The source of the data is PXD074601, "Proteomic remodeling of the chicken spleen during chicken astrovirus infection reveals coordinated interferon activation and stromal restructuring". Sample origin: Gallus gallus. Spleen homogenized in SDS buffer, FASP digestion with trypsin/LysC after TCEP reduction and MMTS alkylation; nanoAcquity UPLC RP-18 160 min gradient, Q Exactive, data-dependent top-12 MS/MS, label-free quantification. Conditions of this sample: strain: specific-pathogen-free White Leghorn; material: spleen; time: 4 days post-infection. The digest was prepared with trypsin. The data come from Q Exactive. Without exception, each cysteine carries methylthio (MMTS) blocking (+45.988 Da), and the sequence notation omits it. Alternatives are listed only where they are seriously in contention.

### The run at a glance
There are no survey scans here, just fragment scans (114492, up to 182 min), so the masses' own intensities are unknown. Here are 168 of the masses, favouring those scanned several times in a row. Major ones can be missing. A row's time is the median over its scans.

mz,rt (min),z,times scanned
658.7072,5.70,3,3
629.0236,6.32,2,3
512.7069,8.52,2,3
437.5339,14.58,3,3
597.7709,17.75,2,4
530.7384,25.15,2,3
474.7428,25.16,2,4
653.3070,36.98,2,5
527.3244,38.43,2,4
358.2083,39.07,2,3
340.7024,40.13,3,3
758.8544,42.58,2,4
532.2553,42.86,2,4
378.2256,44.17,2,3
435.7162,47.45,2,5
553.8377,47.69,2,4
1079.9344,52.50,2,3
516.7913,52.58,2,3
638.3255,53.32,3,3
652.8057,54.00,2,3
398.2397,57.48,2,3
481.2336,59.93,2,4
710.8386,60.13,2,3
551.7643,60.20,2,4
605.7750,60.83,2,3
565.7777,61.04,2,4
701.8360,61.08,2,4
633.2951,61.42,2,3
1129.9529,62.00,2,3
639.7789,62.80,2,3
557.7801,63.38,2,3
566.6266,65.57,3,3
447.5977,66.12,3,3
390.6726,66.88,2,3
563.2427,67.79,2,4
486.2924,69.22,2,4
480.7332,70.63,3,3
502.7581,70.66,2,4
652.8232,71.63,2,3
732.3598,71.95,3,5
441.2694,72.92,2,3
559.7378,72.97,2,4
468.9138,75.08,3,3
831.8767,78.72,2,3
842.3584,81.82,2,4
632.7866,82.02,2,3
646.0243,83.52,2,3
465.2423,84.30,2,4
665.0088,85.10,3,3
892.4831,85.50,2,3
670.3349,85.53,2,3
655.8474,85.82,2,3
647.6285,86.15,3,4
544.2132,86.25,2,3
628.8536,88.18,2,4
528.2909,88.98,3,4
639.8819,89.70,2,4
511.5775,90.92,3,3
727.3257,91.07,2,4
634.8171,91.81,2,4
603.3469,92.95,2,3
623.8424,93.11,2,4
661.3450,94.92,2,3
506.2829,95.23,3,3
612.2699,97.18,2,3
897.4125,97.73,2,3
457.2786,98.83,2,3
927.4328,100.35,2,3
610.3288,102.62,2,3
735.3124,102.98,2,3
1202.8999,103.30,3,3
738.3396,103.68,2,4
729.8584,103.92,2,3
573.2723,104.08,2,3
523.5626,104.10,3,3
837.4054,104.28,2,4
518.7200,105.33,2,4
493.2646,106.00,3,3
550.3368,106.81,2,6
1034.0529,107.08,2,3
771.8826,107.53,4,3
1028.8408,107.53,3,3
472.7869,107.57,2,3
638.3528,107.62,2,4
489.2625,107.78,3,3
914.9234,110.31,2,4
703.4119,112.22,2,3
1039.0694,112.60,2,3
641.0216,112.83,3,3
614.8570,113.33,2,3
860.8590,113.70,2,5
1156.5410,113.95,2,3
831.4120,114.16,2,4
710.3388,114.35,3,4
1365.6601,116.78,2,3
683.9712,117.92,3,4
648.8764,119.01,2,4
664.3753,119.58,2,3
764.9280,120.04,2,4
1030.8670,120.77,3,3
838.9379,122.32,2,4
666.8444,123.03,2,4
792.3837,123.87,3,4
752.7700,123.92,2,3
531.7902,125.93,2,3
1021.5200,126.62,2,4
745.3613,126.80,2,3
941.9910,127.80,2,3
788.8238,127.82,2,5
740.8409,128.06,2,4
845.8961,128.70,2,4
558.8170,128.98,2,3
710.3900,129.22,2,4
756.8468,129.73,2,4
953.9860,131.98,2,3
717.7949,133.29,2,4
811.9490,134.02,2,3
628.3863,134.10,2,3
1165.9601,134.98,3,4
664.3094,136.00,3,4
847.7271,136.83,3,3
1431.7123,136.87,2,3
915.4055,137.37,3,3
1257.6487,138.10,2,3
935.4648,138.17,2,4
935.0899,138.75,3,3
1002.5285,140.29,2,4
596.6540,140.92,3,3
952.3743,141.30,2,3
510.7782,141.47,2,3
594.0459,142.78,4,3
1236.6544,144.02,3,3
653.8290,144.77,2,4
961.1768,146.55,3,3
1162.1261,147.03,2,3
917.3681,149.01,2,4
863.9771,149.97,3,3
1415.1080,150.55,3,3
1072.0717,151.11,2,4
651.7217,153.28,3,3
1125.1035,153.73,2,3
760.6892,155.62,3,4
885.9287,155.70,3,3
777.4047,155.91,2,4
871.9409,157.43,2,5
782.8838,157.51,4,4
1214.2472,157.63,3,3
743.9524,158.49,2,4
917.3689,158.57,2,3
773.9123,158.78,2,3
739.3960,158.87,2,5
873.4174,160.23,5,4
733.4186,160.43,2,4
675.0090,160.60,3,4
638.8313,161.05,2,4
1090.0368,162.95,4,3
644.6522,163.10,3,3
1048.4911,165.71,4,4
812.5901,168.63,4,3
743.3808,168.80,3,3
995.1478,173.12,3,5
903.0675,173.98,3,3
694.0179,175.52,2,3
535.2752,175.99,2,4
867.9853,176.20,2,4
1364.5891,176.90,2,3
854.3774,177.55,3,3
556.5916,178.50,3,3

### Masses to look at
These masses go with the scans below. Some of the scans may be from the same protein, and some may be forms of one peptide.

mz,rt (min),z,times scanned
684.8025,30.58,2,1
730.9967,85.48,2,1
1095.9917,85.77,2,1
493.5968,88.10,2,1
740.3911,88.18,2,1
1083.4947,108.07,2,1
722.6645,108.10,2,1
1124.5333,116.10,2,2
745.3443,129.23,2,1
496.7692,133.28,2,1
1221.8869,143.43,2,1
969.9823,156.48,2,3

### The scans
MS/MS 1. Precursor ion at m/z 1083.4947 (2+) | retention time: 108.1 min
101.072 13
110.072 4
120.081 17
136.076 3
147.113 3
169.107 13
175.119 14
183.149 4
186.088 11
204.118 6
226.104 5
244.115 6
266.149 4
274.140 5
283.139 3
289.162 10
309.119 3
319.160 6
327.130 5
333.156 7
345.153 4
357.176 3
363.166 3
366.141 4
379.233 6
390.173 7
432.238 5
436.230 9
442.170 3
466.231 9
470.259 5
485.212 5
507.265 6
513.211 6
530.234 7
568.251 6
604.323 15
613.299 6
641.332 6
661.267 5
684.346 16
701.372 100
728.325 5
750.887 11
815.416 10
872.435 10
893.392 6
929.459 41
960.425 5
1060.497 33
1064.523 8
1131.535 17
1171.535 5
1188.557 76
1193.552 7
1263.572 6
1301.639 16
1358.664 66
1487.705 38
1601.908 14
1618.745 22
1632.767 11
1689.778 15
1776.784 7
Marked peaks: 175.119: y(1), 289.162: y(2), 436.230: y(3), 507.265: y(4), 604.323: y(5), 701.372: y(6), 815.416: y(7), 872.435: y(8), 929.459: y(9), 1060.497: y(10), 1131.535: y(11), 1188.557: y(12), 1301.639: y(13), 1358.664: y(14), 1487.705: y(15), 1618.745: y(16), 1689.778: y(17), 333.156: b(3), 390.173: b(4), 684.346: y(6)-NH3, 1171.535: y(12)-NH3, 530.234: b(6)-H2O, 960.425: b(10)-H2O, 186.088: int. GQ, 266.149: int. PPA, 357.176: int. EGLG, 101.072: imm. Q, 120.081: imm. F
Proposed peptide: FGQGSAMEGLGAMGGNPPAFNR (prob. 0.99)

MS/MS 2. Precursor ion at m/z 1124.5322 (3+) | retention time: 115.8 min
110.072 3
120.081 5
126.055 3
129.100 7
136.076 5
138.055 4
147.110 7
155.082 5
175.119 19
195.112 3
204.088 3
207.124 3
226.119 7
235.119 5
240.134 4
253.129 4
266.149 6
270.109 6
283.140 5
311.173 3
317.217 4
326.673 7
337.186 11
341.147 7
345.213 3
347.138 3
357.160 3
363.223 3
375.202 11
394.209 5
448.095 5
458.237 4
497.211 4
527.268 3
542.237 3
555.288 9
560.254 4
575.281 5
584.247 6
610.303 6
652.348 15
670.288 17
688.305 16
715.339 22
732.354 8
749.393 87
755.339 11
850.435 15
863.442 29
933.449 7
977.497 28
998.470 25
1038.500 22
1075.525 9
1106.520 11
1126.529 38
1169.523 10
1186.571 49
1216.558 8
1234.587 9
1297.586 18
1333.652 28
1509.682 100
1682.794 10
Marked peaks: 175.119: y(1), 458.237: y(4), 555.288: y(5), 652.348: y(6), 326.673: y(6)^2, 749.393: y(7), 375.202: y(7)^2, 850.435: y(8), 1038.500: y(10), 1169.523: y(11), 1297.586: y(13), 1509.682: y(15), 755.339: y(15)^2, 1186.571: y(25)^2, 688.305: b(8), 998.470: b(12), 732.354: y(7)-NH3, 670.288: b(8)-H2O, 155.082: int. GP, 195.112: int. PP, 226.119: int. AGP, 240.134: int. PAA, 266.149: int. APP, 270.109: int. PDG, 283.140: int. AGPG, 311.173: int. NVP, 337.186: int. AAPP, 341.147: int. PDGA, 347.138: int. MGGT, 357.160: int. PGAM, 394.209: int. PPAAG, 575.281: int. PPPPAD
Proposed peptide: GAMGGTNVPAAAPPAAGPGAMIPDGAMGMTPPPPADR as its M+2 isotope (prob. 0.90)

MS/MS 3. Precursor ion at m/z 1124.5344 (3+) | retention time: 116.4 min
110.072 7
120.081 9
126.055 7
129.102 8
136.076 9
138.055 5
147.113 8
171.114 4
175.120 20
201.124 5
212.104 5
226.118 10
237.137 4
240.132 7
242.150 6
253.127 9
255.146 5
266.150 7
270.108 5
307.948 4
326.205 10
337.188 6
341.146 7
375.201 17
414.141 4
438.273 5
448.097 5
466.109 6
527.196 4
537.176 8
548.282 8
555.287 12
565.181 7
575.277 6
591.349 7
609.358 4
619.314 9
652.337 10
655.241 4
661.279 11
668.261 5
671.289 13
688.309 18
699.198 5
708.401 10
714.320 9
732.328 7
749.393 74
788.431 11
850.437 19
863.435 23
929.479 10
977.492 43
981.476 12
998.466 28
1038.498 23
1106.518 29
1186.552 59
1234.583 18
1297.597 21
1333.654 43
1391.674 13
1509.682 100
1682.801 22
Marked peaks: 175.120: y(1), 555.287: y(5), 652.337: y(6), 749.393: y(7), 375.201: y(7)^2, 850.437: y(8), 981.476: y(9), 1038.498: y(10), 1297.597: y(13), 1509.682: y(15), 1186.552: y(25)^2, 688.309: b(8), 998.466: b(12), 1391.674: b(17), 671.289: b(8)-NH3, 212.104: int. GPG, 226.118: int. AGP, 240.132: int. PAA, 266.150: int. APP, 270.108: int. PDG, 337.188: int. AAPP, 341.146: int. PDGA, 575.277: int. PPPPAD
Proposed peptide: GAMGGTNVPAAAPPAAGPGAMIPDGAMGMTPPPPADR as its M+2 isotope (prob. 0.90)

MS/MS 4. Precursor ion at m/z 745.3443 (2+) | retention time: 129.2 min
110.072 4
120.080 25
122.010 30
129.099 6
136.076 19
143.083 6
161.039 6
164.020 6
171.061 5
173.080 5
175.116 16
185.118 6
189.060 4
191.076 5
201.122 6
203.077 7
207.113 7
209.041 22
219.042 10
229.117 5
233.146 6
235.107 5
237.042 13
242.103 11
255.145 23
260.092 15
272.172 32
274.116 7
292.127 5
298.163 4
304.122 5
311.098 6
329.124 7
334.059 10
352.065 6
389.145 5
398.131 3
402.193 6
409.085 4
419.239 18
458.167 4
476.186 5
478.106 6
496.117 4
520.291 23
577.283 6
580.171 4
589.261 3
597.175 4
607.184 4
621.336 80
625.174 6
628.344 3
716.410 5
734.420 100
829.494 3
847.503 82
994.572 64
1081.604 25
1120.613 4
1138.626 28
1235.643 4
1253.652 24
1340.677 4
Marked peaks: 272.172: y(2), 419.239: y(3), 520.291: y(4), 621.336: y(5), 734.420: y(6), 847.503: y(7), 994.572: y(8), 1081.604: y(9), 1138.626: y(10), 1253.652: y(11), 1340.677: y(12), 352.065: b(3), 409.085: b(4), 496.117: b(5), 255.145: y(2)-NH3, 716.410: y(6)-H2O, 829.494: y(7)-H2O, 1120.613: y(10)-H2O, 1235.643: y(11)-H2O, 478.106: b(5)-H2O, 625.174: b(6)-H2O, 122.010: a(1), 209.041: a(2), 207.113: int. SF-CO, 235.107: int. SF, 292.127: int. GSF, 120.080: imm. F
Proposed peptide: CSDGSFLLTTFPR (prob. 0.99)

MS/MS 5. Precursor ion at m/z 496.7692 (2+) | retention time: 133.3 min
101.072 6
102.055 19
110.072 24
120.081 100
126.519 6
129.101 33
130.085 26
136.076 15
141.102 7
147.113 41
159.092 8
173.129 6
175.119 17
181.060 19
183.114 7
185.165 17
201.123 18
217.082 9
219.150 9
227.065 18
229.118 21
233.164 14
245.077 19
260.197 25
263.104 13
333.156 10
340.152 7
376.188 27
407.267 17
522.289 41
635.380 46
Marked peaks: 147.113: y(1), 260.197: y(2), 407.267: y(3), 522.289: y(4), 635.380: y(5), 245.077: b(2), 129.101: y(1)-H2O, 130.085: y(1)-NH3, 227.065: b(2)-H2O, 340.152: b(3)-H2O, 102.055: a(1), 217.082: a(2), 201.123: int. DI-CO, 229.118: int. DI, 263.104: int. DF, 376.188: int. LDF, 120.081: imm. F
Proposed peptide: EDILDFIK (prob. 0.99)

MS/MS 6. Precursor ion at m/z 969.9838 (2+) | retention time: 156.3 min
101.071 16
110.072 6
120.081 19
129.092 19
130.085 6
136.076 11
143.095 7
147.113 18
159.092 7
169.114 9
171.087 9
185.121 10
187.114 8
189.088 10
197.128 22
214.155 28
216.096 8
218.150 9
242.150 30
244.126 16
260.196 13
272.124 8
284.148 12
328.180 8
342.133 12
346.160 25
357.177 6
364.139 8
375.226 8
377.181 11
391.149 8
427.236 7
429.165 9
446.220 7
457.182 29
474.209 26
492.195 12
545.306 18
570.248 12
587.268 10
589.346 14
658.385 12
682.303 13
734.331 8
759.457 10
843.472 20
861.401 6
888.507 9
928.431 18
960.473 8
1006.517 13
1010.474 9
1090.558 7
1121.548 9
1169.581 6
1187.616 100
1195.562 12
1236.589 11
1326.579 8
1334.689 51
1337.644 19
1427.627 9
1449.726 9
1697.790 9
Marked peaks: 147.113: y(1), 260.196: y(2), 375.226: y(3), 589.346: y(5), 759.457: y(7), 888.507: y(8), 1090.558: y(10), 1187.616: y(11), 1334.689: y(12), 1697.790: y(15), 242.150: b(2), 391.149: b(3), 492.195: b(4), 130.085: y(1)-NH3, 587.268: b(5)-H2O, 734.331: b(6)-H2O, 101.071: a(1), 214.155: a(2), 364.139: int. LCT, 429.165: int. PSDE, 120.081: imm. F
Proposed peptide: QLCTLFPSDEGLTIDLK (prob. 0.99)

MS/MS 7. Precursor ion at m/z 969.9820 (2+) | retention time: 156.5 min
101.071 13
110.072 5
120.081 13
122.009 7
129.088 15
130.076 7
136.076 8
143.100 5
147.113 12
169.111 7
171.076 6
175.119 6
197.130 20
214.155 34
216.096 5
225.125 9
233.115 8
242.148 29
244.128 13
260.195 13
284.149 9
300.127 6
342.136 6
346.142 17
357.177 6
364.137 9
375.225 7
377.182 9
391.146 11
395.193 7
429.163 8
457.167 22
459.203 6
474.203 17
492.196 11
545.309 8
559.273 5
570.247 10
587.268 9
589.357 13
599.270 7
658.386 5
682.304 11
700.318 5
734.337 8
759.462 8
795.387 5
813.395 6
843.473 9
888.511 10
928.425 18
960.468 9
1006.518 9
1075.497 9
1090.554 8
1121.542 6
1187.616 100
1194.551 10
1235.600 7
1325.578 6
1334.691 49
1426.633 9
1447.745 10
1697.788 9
The same precursor as scan 6 and at about the same time. The peaks in common include scan 6's y(3), y(5), y(7), y(8), y(10), y(11), y(12) and y(15).
Marked peaks: 147.113: y(1), 260.195: y(2), 375.225: y(3), 589.357: y(5), 759.462: y(7), 888.511: y(8), 1090.554: y(10), 1187.616: y(11), 1334.691: y(12), 1447.745: y(13), 1697.788: y(15), 242.148: b(2), 391.146: b(3), 492.196: b(4), 225.125: b(2)-NH3, 587.268: b(5)-H2O, 734.337: b(6)-H2O, 101.071: a(1), 214.155: a(2), 364.137: int. LCT, 429.163: int. PSDE, 599.270: int. PSDEGL, 120.081: imm. F
Proposed peptide: QLCTLFPSDEGLTIDLK (prob. 0.99)

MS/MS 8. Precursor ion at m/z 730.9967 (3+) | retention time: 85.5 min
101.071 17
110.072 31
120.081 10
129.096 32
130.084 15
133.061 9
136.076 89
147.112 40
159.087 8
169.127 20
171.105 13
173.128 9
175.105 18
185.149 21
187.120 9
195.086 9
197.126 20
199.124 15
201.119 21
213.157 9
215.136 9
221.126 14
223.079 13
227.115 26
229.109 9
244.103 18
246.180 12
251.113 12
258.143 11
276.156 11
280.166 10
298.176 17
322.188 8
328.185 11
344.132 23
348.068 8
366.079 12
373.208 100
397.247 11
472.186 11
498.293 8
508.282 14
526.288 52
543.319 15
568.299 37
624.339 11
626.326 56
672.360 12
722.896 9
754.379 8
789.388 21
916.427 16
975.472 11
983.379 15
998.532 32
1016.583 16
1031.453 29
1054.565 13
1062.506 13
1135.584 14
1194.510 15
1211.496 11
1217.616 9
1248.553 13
Marked peaks: 147.112: y(1), 276.156: y(2), 373.208: y(3), 543.319: y(5), 672.360: y(6), 916.427: y(8), 1031.453: y(9), 1194.510: y(10), 197.126: b(2), 298.176: b(3), 397.247: b(4), 526.288: b(5), 754.379: b(7), 130.084: y(1)-NH3, 258.143: y(2)-H2O, 280.166: b(3)-H2O, 508.282: b(5)-H2O, 498.293: a(5), 472.186: int. PMDQ, 101.071: imm. Q, 136.076: imm. Y
Proposed peptide: PVTVEPMDQYDDEEGLPEK (prob. 0.99)

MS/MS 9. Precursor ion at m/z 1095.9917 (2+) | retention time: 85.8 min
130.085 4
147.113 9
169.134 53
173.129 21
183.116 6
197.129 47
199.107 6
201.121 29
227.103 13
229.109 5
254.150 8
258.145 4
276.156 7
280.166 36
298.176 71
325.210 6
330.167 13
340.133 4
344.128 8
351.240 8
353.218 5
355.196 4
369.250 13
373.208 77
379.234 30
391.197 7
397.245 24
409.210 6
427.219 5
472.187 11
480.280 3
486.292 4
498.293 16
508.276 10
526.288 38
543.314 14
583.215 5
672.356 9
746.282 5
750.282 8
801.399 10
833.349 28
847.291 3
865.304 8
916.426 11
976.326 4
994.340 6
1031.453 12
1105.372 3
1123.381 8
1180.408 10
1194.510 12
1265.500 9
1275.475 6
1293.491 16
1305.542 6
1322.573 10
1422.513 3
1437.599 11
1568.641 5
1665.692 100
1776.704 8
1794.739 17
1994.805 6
The same neutral mass as scan 8, in a different charge state and at about the same time. Shared peaks include scan 8's y(1), y(2), y(3), y(5), y(6), y(8), y(9) and y(10).
Marked peaks: 147.113: y(1), 276.156: y(2), 373.208: y(3), 486.292: y(4), 543.314: y(5), 672.356: y(6), 801.399: y(7), 916.426: y(8), 1031.453: y(9), 1194.510: y(10), 1322.573: y(11), 1437.599: y(12), 1568.641: y(13), 1665.692: y(14), 833.349: y(14)^2, 1794.739: y(15), 197.129: b(2), 298.176: b(3), 397.245: b(4), 526.288: b(5), 130.085: y(1)-NH3, 258.145: y(2)-H2O, 355.196: y(3)-H2O, 1305.542: y(11)-NH3, 280.166: b(3)-H2O, 379.234: b(4)-H2O, 508.276: b(5)-H2O, 169.134: a(2), 369.250: a(4), 498.293: a(5), 173.129: int. VT-CO, 199.107: int. EP-CO, 201.121: int. VT, 227.103: int. EP, 330.167: int. TVE, 344.128: int. PMD, 427.219: int. TVEP, 472.187: int. PMDQ
Proposed peptide: PVTVEPMDQYDDEEGLPEK (prob. 0.99)

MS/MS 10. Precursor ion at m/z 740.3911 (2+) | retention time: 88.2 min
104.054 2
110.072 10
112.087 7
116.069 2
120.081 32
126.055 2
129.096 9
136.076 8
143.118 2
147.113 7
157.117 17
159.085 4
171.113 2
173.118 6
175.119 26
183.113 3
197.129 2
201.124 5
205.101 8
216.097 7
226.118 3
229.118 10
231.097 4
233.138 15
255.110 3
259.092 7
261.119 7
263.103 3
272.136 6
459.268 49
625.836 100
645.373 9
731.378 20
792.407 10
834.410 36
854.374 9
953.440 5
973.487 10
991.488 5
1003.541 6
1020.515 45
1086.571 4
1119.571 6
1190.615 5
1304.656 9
Marked peaks: 175.119: y(1), 459.268: y(4), 834.410: y(7), 625.836: y(10)^2, 229.118: b(2), 645.373: b(5), 1020.515: b(8), 1119.571: b(9), 1190.615: b(10), 1304.656: b(11), 272.136: y(2)-NH3, 973.487: y(8)-NH3, 1086.571: y(9)-NH3, 201.124: a(2), 731.378: precursor-NH3^2, 143.118: int. VA-CO, 171.113: int. VA, 263.103: int. DF, 112.087: imm. R-NH3, 120.081: imm. F, 136.076: imm. Y
Proposed peptide: LDFIRPYDVANR as its M+1 isotope (prob. 0.99)

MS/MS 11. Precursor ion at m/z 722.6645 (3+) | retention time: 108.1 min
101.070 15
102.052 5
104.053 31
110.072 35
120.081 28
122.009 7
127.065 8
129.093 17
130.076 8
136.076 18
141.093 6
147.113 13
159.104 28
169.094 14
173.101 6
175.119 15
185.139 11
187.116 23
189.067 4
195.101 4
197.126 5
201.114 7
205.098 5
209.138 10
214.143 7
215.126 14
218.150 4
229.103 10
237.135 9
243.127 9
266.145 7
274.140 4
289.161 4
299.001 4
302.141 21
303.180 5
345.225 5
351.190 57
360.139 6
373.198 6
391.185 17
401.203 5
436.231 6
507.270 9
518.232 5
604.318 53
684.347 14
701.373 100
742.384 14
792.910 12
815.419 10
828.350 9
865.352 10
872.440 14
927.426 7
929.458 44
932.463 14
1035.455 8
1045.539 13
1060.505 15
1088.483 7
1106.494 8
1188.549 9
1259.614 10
Same neutral mass as scan 1, at another charge and at about the same time. Shared peaks include that scan's y(4), y(5), y(6), y(7), y(8), y(9), y(10) and y(12).
Marked peaks: 175.119: y(1), 289.161: y(2), 436.231: y(3), 507.270: y(4), 604.318: y(5), 701.373: y(6), 351.190: y(6)^2, 815.419: y(7), 872.440: y(8), 929.458: y(9), 1060.505: y(10), 1188.549: y(12), 205.098: b(2), 865.352: b(9), 1035.455: b(11), 1106.494: b(12), 684.347: y(6)-NH3, 1088.483: b(12)-H2O, 101.070: imm. Q, 104.053: imm. M, 120.081: imm. F
Proposed peptide: FGQGSAMEGLGAMGGNPPAFNR (prob. 0.99)

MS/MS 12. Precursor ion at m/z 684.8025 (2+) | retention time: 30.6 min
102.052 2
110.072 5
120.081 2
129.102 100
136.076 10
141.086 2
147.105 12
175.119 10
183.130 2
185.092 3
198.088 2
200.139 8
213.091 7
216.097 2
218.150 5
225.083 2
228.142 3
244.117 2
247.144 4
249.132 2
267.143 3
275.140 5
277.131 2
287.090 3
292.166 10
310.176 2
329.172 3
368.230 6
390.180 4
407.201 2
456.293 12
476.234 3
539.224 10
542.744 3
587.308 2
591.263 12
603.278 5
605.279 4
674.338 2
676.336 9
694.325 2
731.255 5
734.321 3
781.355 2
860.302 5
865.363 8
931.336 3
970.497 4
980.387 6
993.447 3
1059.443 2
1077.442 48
Marked peaks: 218.150: y(2), 476.234: y(4), 605.279: y(5), 734.321: y(6), 865.363: y(7), 980.387: y(8), 1077.442: y(9), 539.224: y(9)^2, 292.166: b(2), 129.102: y(1)-H2O, 200.139: y(2)-H2O, 275.140: b(2)-NH3, 731.255: int. PDMEEE, 136.076: imm. Y
Proposed peptide: YKPDMEEEEAK (prob. 0.99)

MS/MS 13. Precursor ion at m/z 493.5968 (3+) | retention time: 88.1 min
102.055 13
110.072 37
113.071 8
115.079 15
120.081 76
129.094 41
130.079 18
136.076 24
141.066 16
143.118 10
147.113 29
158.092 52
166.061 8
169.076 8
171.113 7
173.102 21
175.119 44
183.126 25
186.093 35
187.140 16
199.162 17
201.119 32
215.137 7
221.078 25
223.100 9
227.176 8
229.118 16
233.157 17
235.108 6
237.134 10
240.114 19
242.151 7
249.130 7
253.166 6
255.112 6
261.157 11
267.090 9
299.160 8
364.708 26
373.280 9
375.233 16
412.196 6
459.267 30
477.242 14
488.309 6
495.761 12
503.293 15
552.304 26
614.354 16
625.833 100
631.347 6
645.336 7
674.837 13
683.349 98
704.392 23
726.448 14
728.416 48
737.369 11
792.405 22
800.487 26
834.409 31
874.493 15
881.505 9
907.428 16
Marked peaks: 175.119: y(1), 459.267: y(4), 737.369: y(6), 834.409: y(7), 495.761: y(8)^2, 552.304: y(9)^2, 625.833: y(10)^2, 683.349: y(11)^2, 229.118: b(2), 158.092: y(1)-NH3, 674.837: y(11)-NH3^2, 120.081: imm. F, 136.076: imm. Y
Proposed peptide: LDFIRPYDVANR (prob. 0.99)

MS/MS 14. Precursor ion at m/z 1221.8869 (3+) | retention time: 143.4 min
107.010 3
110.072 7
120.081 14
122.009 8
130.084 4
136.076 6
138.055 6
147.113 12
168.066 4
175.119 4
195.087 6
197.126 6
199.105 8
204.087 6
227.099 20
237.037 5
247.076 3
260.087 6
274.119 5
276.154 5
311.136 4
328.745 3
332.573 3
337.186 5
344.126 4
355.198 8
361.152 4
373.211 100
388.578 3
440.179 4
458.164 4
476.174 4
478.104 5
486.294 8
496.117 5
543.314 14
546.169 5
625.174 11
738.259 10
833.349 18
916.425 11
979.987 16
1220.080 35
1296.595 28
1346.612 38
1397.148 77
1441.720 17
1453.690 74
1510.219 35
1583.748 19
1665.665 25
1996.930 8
Marked peaks: 147.113: y(1), 276.154: y(2), 373.211: y(3), 486.294: y(4), 543.314: y(5), 916.425: y(8), 1665.665: y(14), 833.349: y(14)^2, 1346.612: y(23)^2, 1397.148: y(24)^2, 1453.690: y(25)^2, 1510.219: y(26)^2, 1583.748: y(27)^2, 237.037: b(2), 496.117: b(5), 1996.930: b(18), 130.084: y(1)-NH3, 355.198: y(3)-H2O, 478.104: b(5)-H2O, 625.174: b(6)-H2O, 738.259: b(7)-H2O, 122.009: a(1), 197.126: int. PV, 247.076: int. MD, 260.087: int. SDG, 344.126: int. PMD, 120.081: imm. F, 136.076: imm. Y
Proposed peptide: CSDGSFLLTTFPRPVTVEPMDQYDDEEGLPEK as its M+2 isotope (prob. 0.90)

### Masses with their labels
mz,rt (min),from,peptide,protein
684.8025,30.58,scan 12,YKPDMEEEEAK,cpsmb7
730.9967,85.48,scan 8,PVTVEPMDQYDDEEGLPEK,NONO
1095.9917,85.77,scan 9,PVTVEPMDQYDDEEGLPEK,NONO
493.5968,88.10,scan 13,LDFIRPYDVANR,cpsmb7
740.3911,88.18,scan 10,LDFIRPYDVANR as its M+1 isotope,cpsmb7
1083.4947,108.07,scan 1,FGQGSAMEGLGAMGGNPPAFNR,NONO
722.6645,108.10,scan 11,FGQGSAMEGLGAMGGNPPAFNR,NONO
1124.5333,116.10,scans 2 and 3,GAMGGTNVPAAAPPAAGPGAMIPDGAMGMTPPPPADR as its M+2 isotope,NONO
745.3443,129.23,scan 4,CSDGSFLLTTFPR,NONO
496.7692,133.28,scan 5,EDILDFIK,CUL5
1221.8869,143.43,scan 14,CSDGSFLLTTFPRPVTVEPMDQYDDEEGLPEK as its M+2 isotope,NONO
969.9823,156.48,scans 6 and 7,QLCTLFPSDEGLTIDLK,NONO

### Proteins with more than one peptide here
- Scans 1, 2, 3, 4, 6, 7, 8, 9, 11 and 14: 6 peptides of Non-POU domain-containing octamer-binding protein (NONO, A0A8V0YZ19). These scans cover residues 85-101, 249-280 and 441-499 of its 514 residues.
- Scans 10, 12 and 13: 2 peptides of Proteasome subunit beta (cpsmb7, Q7ZT63). These scans cover residues 185-195 and 226-237 of its 277 residues.